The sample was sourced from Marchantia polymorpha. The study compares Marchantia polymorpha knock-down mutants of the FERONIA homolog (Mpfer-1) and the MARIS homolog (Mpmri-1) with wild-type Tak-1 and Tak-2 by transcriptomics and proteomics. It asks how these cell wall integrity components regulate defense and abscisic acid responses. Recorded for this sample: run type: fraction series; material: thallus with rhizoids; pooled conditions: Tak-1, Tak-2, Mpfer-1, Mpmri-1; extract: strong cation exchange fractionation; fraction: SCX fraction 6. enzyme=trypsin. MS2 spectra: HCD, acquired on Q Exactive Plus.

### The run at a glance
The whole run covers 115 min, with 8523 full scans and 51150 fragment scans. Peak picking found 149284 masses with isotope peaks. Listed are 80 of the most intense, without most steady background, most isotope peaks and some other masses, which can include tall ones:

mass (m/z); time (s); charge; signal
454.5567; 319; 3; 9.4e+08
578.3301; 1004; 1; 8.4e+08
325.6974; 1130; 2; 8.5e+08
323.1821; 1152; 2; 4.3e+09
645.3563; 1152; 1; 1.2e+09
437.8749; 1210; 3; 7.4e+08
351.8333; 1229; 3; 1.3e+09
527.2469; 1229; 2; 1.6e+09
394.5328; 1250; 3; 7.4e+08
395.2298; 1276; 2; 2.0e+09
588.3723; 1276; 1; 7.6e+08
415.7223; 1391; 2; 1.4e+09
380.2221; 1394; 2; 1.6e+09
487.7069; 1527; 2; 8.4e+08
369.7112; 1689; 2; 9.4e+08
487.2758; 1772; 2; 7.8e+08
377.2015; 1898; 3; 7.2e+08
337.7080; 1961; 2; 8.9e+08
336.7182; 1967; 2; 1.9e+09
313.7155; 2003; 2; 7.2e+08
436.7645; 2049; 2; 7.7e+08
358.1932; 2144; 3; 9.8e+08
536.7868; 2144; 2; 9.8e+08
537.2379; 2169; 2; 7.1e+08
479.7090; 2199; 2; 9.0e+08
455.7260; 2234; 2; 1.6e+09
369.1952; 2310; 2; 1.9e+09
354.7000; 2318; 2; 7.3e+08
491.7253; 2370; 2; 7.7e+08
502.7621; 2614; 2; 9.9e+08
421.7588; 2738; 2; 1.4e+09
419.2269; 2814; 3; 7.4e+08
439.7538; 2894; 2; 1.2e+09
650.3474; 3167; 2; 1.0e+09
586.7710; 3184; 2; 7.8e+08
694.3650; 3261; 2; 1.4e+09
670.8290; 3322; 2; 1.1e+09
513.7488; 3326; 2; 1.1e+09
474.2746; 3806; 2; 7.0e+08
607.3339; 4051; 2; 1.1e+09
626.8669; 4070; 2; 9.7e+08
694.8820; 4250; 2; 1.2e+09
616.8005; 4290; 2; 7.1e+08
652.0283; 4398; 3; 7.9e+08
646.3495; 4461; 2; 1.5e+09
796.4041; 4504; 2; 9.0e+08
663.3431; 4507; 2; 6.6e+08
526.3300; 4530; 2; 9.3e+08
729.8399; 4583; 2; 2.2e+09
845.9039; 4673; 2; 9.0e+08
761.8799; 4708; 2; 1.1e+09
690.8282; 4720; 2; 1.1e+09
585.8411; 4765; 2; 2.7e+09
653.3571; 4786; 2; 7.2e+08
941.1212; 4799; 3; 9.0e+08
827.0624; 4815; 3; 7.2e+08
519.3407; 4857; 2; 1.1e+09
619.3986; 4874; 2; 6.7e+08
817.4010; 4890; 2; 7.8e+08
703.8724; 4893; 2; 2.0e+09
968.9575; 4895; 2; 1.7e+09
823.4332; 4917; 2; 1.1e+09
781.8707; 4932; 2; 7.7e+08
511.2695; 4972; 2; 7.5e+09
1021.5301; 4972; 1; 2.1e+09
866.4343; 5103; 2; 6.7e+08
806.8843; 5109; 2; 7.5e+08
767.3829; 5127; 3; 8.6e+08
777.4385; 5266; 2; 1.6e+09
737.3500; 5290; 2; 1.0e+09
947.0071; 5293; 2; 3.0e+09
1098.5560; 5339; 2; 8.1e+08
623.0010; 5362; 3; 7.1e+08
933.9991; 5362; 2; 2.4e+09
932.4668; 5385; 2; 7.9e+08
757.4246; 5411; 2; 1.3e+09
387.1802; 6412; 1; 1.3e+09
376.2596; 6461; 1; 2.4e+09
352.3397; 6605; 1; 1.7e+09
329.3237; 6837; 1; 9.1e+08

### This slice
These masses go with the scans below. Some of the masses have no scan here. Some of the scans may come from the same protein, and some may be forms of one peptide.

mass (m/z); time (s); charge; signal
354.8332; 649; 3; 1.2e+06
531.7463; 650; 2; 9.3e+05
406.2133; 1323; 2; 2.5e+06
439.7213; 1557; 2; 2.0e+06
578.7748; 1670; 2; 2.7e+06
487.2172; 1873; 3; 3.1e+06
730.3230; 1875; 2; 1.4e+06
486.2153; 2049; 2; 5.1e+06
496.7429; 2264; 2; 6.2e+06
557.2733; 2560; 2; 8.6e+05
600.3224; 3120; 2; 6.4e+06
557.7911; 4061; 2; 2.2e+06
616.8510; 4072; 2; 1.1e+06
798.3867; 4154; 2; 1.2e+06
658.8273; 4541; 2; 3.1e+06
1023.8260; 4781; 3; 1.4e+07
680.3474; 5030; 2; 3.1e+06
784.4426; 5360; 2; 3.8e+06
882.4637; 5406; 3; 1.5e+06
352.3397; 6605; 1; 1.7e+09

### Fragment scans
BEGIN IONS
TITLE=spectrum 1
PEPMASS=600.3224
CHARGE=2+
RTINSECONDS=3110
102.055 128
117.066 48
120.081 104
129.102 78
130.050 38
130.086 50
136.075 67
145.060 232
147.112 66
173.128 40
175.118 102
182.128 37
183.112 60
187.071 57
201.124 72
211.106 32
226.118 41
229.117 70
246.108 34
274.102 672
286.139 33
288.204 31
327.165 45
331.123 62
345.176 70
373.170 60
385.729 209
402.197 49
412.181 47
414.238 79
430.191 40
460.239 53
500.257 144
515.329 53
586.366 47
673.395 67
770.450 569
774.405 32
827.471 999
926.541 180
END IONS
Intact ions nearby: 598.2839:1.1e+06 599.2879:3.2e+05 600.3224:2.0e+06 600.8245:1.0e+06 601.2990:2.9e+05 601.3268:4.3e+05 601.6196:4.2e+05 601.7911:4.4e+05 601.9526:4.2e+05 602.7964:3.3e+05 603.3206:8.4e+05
Hits:
1. SGEVGPSANLIR [0.99]
From: EF-hand domain-containing protein (AXG93_4620s1440, A0A176VWZ9)
Peak labels: 175.118 -> y1, 288.204 -> y2, 515.329 -> y4, 586.366 -> y5, 673.395 -> y6, 770.450 -> y7, 385.729 -> y7++, 827.471 -> y8, 414.238 -> y8++, 926.541 -> y9, 145.060 -> b2, 274.102 -> b3, 373.170 -> b4, 430.191 -> b5, 412.181 -> b5-H2O, 117.066 -> a2, 246.108 -> a3, 345.176 -> a4, 402.197 -> a5, 187.071 -> int. GE, 201.124 -> int. EV-CO, 211.106 -> int. EV-H2O, 229.117 -> int. EV, 286.139 -> int. GEV, 102.055 -> Imm-E

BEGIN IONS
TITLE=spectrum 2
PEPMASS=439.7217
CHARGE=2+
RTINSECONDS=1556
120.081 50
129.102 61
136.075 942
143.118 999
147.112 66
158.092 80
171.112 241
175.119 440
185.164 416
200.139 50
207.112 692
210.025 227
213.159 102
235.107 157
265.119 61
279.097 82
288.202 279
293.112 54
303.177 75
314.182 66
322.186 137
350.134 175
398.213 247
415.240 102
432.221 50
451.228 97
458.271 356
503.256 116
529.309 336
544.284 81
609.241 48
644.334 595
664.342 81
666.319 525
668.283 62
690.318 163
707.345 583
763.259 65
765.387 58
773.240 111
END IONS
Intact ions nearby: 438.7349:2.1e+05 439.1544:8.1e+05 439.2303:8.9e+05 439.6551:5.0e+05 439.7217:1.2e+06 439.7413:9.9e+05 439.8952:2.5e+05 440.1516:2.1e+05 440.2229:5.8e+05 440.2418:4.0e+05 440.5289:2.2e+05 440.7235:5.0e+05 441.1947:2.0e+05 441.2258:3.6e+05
Hits:
1. AYDAPVSR [0.99]
From: Rubredoxin-like domain-containing protein (AXG93_17s1050, A0A176VJ97)
Peak labels: 175.119 -> y1, 458.271 -> y4, 529.309 -> y5, 644.334 -> y6, 235.107 -> b2, 350.134 -> b3, 158.092 -> y1-NH3, 207.112 -> a2, 279.097 -> int. YD, 136.075 -> Imm-Y

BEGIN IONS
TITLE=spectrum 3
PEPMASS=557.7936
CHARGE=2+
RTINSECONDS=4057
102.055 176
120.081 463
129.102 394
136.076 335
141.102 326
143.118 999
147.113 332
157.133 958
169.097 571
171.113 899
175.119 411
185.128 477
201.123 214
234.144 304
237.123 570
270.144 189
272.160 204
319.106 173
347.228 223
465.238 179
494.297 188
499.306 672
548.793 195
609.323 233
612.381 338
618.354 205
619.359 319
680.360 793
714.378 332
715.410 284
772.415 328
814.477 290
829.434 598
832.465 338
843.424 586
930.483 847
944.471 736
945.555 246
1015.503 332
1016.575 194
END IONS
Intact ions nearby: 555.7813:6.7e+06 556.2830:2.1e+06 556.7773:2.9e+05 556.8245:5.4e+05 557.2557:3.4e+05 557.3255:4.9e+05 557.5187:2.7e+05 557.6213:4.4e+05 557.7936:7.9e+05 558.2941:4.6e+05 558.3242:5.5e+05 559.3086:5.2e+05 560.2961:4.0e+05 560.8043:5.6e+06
Hits:
1. VATYADFISK [0.99]
From: 1,4-alpha-glucan branching enzyme (Mp_3g21170, A0AAF6B356)
Peak labels: 147.113 -> y1, 234.144 -> y2, 347.228 -> y3, 494.297 -> y4, 609.323 -> y5, 680.360 -> y6, 843.424 -> y7, 944.471 -> y8, 1015.503 -> y9, 171.113 -> b2, 272.160 -> b3, 129.102 -> y1-H2O, 143.118 -> a2, 201.123 -> int. IS, 120.081 -> Imm-F, 136.076 -> Imm-Y

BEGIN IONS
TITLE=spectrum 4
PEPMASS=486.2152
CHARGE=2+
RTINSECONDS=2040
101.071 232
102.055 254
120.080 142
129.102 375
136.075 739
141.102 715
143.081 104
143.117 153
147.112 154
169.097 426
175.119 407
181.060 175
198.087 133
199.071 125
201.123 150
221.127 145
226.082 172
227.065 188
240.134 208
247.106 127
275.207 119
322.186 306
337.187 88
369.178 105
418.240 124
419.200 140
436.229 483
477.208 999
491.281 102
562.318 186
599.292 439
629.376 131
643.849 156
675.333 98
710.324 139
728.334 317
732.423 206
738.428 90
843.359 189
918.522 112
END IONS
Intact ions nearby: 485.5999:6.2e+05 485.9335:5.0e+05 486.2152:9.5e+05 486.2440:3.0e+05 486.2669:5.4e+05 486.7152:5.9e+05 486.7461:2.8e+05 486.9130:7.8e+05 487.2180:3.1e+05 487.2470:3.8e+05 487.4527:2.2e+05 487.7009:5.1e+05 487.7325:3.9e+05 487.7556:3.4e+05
Hits:
1. QDEYNFR [0.99]
From: EF-hand domain-containing protein (AXG93_4620s1440, A0A176VWZ9)
Peak labels: 175.119 -> y1, 322.186 -> y2, 436.229 -> y3, 599.292 -> y4, 728.334 -> y5, 843.359 -> y6, 419.200 -> y3-NH3, 710.324 -> y5-H2O, 226.082 -> b2-H2O, 227.065 -> b2-NH3, 101.071 -> a1, 477.208 -> precursor-H2O++, 102.055 -> Imm-E, 120.080 -> Imm-F, 136.075 -> Imm-Y
Likely interfering peptide: APPAAESVGIASEKK (3+, m/z 485.60): 147.112 -> y1, 169.097 -> b2, 275.207 -> y2, 337.187 -> b4, 491.281 -> y4, 562.318 -> y5, 732.423 -> y7, 918.522 -> y9

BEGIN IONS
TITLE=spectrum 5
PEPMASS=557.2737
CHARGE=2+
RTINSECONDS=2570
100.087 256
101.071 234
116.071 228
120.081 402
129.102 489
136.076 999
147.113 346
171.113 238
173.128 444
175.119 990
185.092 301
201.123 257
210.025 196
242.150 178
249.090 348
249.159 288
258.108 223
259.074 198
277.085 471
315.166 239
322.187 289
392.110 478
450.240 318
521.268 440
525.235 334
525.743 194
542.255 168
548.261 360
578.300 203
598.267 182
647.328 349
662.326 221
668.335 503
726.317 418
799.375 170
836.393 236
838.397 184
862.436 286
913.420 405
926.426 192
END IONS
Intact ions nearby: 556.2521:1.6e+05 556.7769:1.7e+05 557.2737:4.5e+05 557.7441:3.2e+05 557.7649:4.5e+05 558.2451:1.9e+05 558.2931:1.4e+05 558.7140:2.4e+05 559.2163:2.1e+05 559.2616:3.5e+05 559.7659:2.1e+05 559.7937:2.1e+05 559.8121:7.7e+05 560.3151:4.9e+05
Hits:
1. VTNMFATSSR [0.99]
From: 1,4-alpha-glucan branching enzyme (Mp_3g21170, A0AAF6B356)
Peak labels: 175.119 -> y1, 521.268 -> y5, 668.335 -> y6, 799.375 -> y7, 913.420 -> y8, 201.123 -> b2, 315.166 -> b3, 173.128 -> a2, 548.261 -> precursor-H2O++, 120.081 -> Imm-F

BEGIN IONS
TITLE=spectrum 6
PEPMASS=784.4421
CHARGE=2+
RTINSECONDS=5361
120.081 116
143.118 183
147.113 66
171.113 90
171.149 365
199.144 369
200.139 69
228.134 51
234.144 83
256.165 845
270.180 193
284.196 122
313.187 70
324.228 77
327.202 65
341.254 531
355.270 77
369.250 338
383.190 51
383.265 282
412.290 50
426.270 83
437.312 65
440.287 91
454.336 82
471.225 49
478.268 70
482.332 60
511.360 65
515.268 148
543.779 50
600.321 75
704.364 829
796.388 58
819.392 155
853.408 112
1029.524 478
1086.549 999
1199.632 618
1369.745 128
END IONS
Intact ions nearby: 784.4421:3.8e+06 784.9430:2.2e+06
Hits:
1. VVGILGPIDPEMLSK [0.99]
From: Protein kinase domain-containing protein (AXG93_4193s1150, A0A176W5I3)
Peak labels: 147.113 -> y1, 234.144 -> y2, 478.268 -> y4, 704.364 -> y6, 819.392 -> y7, 1029.524 -> y9, 515.268 -> y9++, 1086.549 -> y10, 543.779 -> y10++, 1199.632 -> y11, 600.321 -> y11++, 1369.745 -> y13, 199.144 -> b2, 256.165 -> b3, 369.250 -> b4, 482.332 -> b5, 171.149 -> a2, 341.254 -> a4, 454.336 -> a5, 143.118 -> int. GI-CO, 171.113 -> int. GI, 270.180 -> int. VGI, 284.196 -> int. GIL, 383.190 -> int. GPID, 383.265 -> int. VGIL, 471.225 -> int. PEML

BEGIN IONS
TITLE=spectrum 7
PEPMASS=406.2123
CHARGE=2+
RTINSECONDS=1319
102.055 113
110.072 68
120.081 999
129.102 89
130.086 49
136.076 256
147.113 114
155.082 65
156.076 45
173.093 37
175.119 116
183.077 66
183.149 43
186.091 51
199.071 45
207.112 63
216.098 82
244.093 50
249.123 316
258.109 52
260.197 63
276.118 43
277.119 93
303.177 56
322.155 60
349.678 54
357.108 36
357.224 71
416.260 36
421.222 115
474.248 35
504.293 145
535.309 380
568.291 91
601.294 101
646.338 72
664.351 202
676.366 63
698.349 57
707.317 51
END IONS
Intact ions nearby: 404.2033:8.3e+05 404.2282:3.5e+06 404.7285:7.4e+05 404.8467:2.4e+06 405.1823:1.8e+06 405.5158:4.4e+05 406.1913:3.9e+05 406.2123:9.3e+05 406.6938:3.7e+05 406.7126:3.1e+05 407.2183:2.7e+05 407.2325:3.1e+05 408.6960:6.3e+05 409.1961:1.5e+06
Hits:
1. FESSTLK [0.95]
From: EF-hand domain-containing protein (AXG93_4620s1440, A0A176VWZ9)
Peak labels: 147.113 -> y1, 260.197 -> y2, 535.309 -> y5, 664.351 -> y6, 277.119 -> b2, 129.102 -> y1-H2O, 130.086 -> y1-NH3, 646.338 -> y6-H2O, 249.123 -> a2, 258.109 -> int. SST-H2O, 276.118 -> int. SST, 102.055 -> Imm-E, 120.081 -> Imm-F

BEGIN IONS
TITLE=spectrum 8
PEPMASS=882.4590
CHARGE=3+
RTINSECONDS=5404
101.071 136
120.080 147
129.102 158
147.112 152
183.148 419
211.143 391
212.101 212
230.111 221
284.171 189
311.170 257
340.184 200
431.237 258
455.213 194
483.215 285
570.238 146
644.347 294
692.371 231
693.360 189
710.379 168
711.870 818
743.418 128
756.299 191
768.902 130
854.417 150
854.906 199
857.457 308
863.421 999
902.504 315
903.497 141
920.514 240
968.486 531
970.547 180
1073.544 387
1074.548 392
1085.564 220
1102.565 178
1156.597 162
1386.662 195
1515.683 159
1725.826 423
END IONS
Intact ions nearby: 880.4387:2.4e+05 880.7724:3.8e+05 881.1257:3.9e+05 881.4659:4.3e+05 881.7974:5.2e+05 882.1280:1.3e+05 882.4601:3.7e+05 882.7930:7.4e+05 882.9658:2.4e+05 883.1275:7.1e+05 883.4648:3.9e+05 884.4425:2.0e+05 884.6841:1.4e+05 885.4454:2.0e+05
Hits:
1. QTVNGPLPLPLEDDADLNVNVFHK [0.99]
From: Protein kinase domain-containing protein (AXG93_4193s1150, A0A176W5I3)
Peak labels: 147.112 -> y1, 284.171 -> y2, 431.237 -> y3, 644.347 -> y5, 743.418 -> y6, 857.457 -> y7, 970.547 -> y8, 1085.564 -> y9, 1156.597 -> y10, 1386.662 -> y12, 1515.683 -> y13, 1725.826 -> y15, 863.421 -> y15++, 968.486 -> y17++, 1073.544 -> y19++, 230.111 -> b2, 710.379 -> b7, 920.514 -> b9, 129.102 -> y1-H2O, 854.417 -> y15-H2O++, 854.906 -> y15-NH3++, 212.101 -> b2-H2O, 311.170 -> b3-H2O, 483.215 -> b5-NH3, 692.371 -> b7-H2O, 693.360 -> b7-NH3, 902.504 -> b9-H2O, 903.497 -> b9-NH3, 101.071 -> a1, 183.148 -> int. PL-CO, 211.143 -> int. PL, 340.184 -> int. PLE, 455.213 -> int. PLED, 570.238 -> int. PLEDD, 120.080 -> Imm-F

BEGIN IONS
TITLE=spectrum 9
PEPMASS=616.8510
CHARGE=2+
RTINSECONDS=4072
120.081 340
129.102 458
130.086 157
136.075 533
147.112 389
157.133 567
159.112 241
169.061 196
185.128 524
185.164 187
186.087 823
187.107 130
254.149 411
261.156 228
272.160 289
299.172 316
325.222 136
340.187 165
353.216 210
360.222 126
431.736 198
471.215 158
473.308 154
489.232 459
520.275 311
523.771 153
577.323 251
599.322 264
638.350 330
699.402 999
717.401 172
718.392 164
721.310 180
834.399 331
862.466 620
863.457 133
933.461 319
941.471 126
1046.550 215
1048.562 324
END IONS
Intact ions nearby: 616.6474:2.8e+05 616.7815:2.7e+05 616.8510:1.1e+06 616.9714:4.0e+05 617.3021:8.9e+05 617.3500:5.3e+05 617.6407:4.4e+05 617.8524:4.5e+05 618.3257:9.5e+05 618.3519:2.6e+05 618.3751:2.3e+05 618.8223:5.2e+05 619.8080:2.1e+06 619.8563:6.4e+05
Hits:
1. LASVYPELVNK [0.99]
From: Rubredoxin-like domain-containing protein (AXG93_17s1050, A0A176VJ97)
Peak labels: 147.112 -> y1, 261.156 -> y2, 360.222 -> y3, 473.308 -> y4, 699.402 -> y6, 862.466 -> y7, 431.736 -> y7++, 1048.562 -> y9, 185.128 -> b2, 272.160 -> b3, 129.102 -> y1-H2O, 130.086 -> y1-NH3, 254.149 -> b3-H2O, 353.216 -> b4-H2O, 157.133 -> a2, 159.112 -> int. SV-CO, 187.107 -> int. SV, 340.187 -> int. PEL, 489.232 -> int. VYPE, 136.075 -> Imm-Y

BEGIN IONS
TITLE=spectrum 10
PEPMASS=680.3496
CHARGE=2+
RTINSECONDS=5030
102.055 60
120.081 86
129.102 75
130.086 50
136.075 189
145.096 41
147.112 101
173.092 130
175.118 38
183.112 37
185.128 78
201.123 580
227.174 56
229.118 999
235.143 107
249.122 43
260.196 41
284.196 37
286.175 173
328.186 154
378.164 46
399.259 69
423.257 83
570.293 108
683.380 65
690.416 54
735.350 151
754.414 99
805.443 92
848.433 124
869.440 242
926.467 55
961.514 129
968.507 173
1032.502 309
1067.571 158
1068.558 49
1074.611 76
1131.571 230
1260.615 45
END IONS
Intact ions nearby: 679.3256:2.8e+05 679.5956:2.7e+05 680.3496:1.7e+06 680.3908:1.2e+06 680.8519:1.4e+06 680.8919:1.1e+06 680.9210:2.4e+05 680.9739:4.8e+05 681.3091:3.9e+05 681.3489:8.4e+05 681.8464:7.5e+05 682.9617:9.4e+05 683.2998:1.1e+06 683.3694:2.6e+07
Hits:
1. VEVYDAIM[Oxidation]YLK [0.99]
From: EF-hand domain-containing protein (AXG93_4620s1440, A0A176VWZ9)
Peak labels: 147.112 -> y1, 260.196 -> y2, 423.257 -> y3, 570.293 -> y4, 683.380 -> y5, 754.414 -> y6, 869.440 -> y7, 1032.502 -> y8, 1131.571 -> y9, 1260.615 -> y10, 229.118 -> b2, 328.186 -> b3, 129.102 -> y1-H2O, 130.086 -> y1-NH3, 690.416 -> y6-CH4SO, 805.443 -> y7-CH4SO, 968.507 -> y8-CH4SO, 1067.571 -> y9-CH4SO, 201.123 -> a2, 185.128 -> int. AI, 378.164 -> int. VYD, 102.055 -> Imm-E, 136.075 -> Imm-Y
Likely interfering peptide: TALLLLSEGDLSK (2+, m/z 680.39): 173.092 -> b2, 286.175 -> b3, 399.259 -> b4, 735.350 -> y7, 848.433 -> y8, 961.514 -> y9

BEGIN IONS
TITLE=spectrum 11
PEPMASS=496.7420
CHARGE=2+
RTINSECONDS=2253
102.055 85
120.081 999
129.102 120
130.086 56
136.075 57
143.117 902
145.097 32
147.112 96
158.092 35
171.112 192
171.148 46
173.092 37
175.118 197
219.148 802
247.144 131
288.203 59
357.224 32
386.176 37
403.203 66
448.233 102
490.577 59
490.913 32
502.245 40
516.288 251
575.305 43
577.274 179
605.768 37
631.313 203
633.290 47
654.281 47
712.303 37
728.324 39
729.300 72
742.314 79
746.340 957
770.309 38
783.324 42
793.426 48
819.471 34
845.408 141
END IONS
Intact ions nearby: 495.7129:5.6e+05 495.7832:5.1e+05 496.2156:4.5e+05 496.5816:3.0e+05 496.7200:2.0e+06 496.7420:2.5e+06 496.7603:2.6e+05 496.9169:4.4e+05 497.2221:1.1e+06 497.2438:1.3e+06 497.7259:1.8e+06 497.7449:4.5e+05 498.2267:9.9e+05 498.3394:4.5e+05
Hits:
1. FVDDLNNR [0.99]
From: EF-hand domain-containing protein (AXG93_4620s1440, A0A176VWZ9)
Peak labels: 175.118 -> y1, 403.203 -> y3, 516.288 -> y4, 631.313 -> y5, 746.340 -> y6, 845.408 -> y7, 247.144 -> b2, 158.092 -> y1-NH3, 386.176 -> y3-NH3, 728.324 -> y6-H2O, 219.148 -> a2, 120.081 -> Imm-F

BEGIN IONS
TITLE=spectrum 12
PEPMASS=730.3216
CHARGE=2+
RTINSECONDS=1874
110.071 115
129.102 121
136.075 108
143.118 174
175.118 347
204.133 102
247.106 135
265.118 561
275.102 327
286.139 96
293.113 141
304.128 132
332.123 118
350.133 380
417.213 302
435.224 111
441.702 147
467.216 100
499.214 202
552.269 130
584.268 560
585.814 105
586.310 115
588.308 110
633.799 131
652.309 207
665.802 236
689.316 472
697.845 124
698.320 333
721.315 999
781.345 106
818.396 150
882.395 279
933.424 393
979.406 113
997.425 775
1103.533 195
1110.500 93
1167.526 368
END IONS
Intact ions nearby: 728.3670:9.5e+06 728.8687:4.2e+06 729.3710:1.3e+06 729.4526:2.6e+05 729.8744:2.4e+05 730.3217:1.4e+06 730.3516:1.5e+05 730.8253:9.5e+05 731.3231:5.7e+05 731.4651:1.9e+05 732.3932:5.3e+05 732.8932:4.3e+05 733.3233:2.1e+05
Hits:
1. EYGIDTESM[Oxidation]KDR [0.99]
From: EF-hand domain-containing protein (AXG93_4620s1440, A0A176VWZ9)
Peak labels: 175.118 -> y1, 652.309 -> y5, 781.345 -> y6, 882.395 -> y7, 441.702 -> y7++, 997.425 -> y8, 499.214 -> y8++, 1110.500 -> y9, 1167.526 -> y10, 584.268 -> y10++, 665.802 -> y11++, 293.113 -> b2, 350.133 -> b3, 588.308 -> y5-CH4SO, 818.396 -> y7-CH4SO, 933.424 -> y8-CH4SO, 979.406 -> y8-H2O, 467.216 -> y8-CH4SO++, 1103.533 -> y10-CH4SO, 552.269 -> y10-CH4SO++, 633.799 -> y11-CH4SO++, 275.102 -> b2-H2O, 332.123 -> b3-H2O, 265.118 -> a2, 698.320 -> precursor-CH4SO++, 721.315 -> precursor-H2O++, 286.139 -> int. GID, 136.075 -> Imm-Y

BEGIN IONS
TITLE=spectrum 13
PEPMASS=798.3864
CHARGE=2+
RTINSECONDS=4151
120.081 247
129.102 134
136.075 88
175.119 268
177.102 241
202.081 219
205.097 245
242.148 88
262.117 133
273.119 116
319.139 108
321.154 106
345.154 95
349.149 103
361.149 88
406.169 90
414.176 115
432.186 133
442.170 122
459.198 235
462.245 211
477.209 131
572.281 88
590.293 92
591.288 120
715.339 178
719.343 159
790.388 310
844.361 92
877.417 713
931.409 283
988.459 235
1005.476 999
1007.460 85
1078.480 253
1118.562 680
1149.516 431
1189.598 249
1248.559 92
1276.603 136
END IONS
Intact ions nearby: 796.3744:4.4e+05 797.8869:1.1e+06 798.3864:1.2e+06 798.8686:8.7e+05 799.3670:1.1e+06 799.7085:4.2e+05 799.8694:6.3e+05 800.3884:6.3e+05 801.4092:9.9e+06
Hits:
1. GFNSAIQSAQEGMVR picked at isotope +1 [0.99]
From: EF-hand domain-containing protein (AXG93_4620s1440, A0A176VWZ9)
Peak labels: 175.119 -> y1, 462.245 -> y4, 591.288 -> y5, 719.343 -> y6, 790.388 -> y7, 877.417 -> y8, 1005.476 -> y9, 1118.562 -> y10, 1189.598 -> y11, 205.097 -> b2, 319.139 -> b3, 406.169 -> b4, 477.209 -> b5, 590.293 -> b6, 988.459 -> y9-NH3, 459.198 -> b5-H2O, 572.281 -> b6-H2O, 177.102 -> a2, 202.081 -> int. NS, 242.148 -> int. IQ, 262.117 -> int. FN, 273.119 -> int. NSA, 349.149 -> int. FNS, 120.081 -> Imm-F

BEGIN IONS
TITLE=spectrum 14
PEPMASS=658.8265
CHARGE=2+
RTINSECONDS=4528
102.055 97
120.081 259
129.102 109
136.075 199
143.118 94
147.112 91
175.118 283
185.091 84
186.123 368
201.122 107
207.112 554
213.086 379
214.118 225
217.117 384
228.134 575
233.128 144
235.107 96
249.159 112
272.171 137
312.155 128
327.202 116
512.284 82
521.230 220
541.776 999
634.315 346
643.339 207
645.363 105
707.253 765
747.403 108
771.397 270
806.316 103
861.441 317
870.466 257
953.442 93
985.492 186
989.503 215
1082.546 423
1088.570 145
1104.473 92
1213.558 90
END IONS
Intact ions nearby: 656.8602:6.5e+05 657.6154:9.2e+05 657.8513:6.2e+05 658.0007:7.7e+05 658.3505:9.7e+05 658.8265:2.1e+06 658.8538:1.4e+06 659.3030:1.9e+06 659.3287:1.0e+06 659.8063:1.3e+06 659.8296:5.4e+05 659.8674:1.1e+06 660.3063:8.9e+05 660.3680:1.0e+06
Hits:
1. SFPDVQEELPR [0.99]
From: Protein kinase domain-containing protein (AXG93_4193s1150, A0A176W5I3)
Peak labels: 175.118 -> y1, 272.171 -> y2, 643.339 -> y5, 771.397 -> y6, 870.466 -> y7, 985.492 -> y8, 1082.546 -> y9, 541.776 -> y9++, 235.107 -> b2, 207.112 -> a2, 312.155 -> int. PDV, 102.055 -> Imm-E, 120.081 -> Imm-F
Likely interfering peptide: LNVQNILSSGDR (2+, m/z 658.35): 228.134 -> b2, 327.202 -> b3, 521.230 -> y5, 634.315 -> y6, 747.403 -> y7, 861.441 -> y8, 989.503 -> y9, 1088.570 -> y10

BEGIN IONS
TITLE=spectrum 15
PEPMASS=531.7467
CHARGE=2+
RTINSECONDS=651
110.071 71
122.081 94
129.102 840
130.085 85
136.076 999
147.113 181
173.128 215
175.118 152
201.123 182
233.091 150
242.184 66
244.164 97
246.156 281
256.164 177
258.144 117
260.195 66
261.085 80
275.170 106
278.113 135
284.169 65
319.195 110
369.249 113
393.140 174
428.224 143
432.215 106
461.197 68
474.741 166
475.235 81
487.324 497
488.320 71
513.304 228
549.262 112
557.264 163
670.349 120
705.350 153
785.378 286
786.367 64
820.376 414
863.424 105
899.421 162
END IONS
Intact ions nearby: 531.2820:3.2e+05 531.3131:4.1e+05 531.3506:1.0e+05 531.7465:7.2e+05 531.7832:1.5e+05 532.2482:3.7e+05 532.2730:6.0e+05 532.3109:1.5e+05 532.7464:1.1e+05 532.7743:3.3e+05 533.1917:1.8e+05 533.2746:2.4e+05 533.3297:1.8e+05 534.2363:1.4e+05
Hits:
1. YNDLEGSHK [0.99]
From: Protein kinase domain-containing protein (AXG93_4193s1150, A0A176W5I3)
Peak labels: 147.113 -> y1, 284.169 -> y2, 428.224 -> y4, 557.264 -> y5, 670.349 -> y6, 785.378 -> y7, 899.421 -> y8, 278.113 -> b2, 393.140 -> b3, 129.102 -> y1-H2O, 130.085 -> y1-NH3, 261.085 -> b2-NH3, 110.071 -> Imm-H, 136.076 -> Imm-Y

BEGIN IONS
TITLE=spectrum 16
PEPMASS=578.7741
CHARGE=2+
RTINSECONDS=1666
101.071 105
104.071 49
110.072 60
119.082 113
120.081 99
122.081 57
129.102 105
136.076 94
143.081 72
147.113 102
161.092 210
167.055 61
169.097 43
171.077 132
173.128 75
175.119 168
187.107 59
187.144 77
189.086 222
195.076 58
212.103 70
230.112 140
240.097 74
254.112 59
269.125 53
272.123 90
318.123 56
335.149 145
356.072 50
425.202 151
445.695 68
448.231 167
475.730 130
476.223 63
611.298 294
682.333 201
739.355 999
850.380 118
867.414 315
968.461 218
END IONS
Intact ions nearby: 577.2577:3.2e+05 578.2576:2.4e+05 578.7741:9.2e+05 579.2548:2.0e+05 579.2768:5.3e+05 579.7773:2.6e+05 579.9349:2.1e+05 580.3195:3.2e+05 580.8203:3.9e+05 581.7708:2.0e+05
Hits:
1. TSTQGAYIC[Carbamidomethyl]R [0.99]
From: Rubredoxin-like domain-containing protein (AXG93_17s1050, A0A176VJ97)
Peak labels: 175.119 -> y1, 335.149 -> y2, 448.231 -> y3, 611.298 -> y4, 682.333 -> y5, 739.355 -> y6, 867.414 -> y7, 968.461 -> y8, 189.086 -> b2, 318.123 -> y2-NH3, 850.380 -> y7-NH3, 475.730 -> y8-H2O++, 476.223 -> y8-NH3++, 171.077 -> b2-H2O, 272.123 -> b3-H2O, 161.092 -> a2, 212.103 -> int. TQ-H2O, 230.112 -> int. TQ, 101.071 -> Imm-Q, 136.076 -> Imm-Y

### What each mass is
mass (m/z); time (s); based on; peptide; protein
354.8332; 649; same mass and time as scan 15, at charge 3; YNDLEGSHK; Protein kinase domain-containing protein (A0A176W5I3)
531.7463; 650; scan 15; YNDLEGSHK; Protein kinase domain-containing protein (A0A176W5I3)
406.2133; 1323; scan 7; FESSTLK; EF-hand domain-containing protein (A0A176VWZ9)
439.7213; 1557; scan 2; AYDAPVSR; Rubredoxin-like domain-containing protein (A0A176VJ97)
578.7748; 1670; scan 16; TSTQGAYIC[Carbamidomethyl]R; Rubredoxin-like domain-containing protein (A0A176VJ97)
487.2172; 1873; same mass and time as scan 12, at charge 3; EYGIDTESM[Oxidation]KDR; EF-hand domain-containing protein (A0A176VWZ9)
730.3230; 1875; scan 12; EYGIDTESM[Oxidation]KDR; EF-hand domain-containing protein (A0A176VWZ9)
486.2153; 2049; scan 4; QDEYNFR; EF-hand domain-containing protein (A0A176VWZ9)
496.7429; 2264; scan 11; FVDDLNNR; EF-hand domain-containing protein (A0A176VWZ9)
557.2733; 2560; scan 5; VTNMFATSSR; 1,4-alpha-glucan branching enzyme (A0AAF6B356)
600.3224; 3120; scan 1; SGEVGPSANLIR; EF-hand domain-containing protein (A0A176VWZ9)
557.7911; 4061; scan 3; VATYADFISK; 1,4-alpha-glucan branching enzyme (A0AAF6B356)
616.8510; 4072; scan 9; LASVYPELVNK; Rubredoxin-like domain-containing protein (A0A176VJ97)
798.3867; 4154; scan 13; GFNSAIQSAQEGMVR picked at isotope +1; EF-hand domain-containing protein (A0A176VWZ9)
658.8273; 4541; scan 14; SFPDVQEELPR; Protein kinase domain-containing protein (A0A176W5I3)
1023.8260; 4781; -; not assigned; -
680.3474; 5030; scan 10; VEVYDAIM[Oxidation]YLK; EF-hand domain-containing protein (A0A176VWZ9)
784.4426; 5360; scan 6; VVGILGPIDPEMLSK; Protein kinase domain-containing protein (A0A176W5I3)
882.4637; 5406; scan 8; QTVNGPLPLPLEDDADLNVNVFHK; Protein kinase domain-containing protein (A0A176W5I3)
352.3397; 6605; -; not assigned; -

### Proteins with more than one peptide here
- Scans 1, 4, 7, 10, 11, 12 and 13: 7 peptides of EF-hand domain-containing protein (AXG93_4620s1440, A0A176VWZ9). These scans cover residues 122-129, 516-526, 534-548, 601-607, 617-628 and 823-841 of its 857 residues.
- Scans 2, 9 and 16: 3 peptides of Rubredoxin-like domain-containing protein (AXG93_17s1050, A0A176VJ97). These scans cover residues 74-83, 116-123 and 280-290 of its 445 residues.
- Scans 3 and 5: 2 peptides of 1,4-alpha-glucan branching enzyme (Mp_3g21170, A0AAF6B356). These scans cover residues 528-537 and 568-577 of its 1016 residues.
- Scans 6, 8, 14 and 15: 4 peptides of Protein kinase domain-containing protein (AXG93_4193s1150, A0A176W5I3). These scans cover residues 32-55, 469-479, 814-822 and 1295-1309 of its 1463 residues.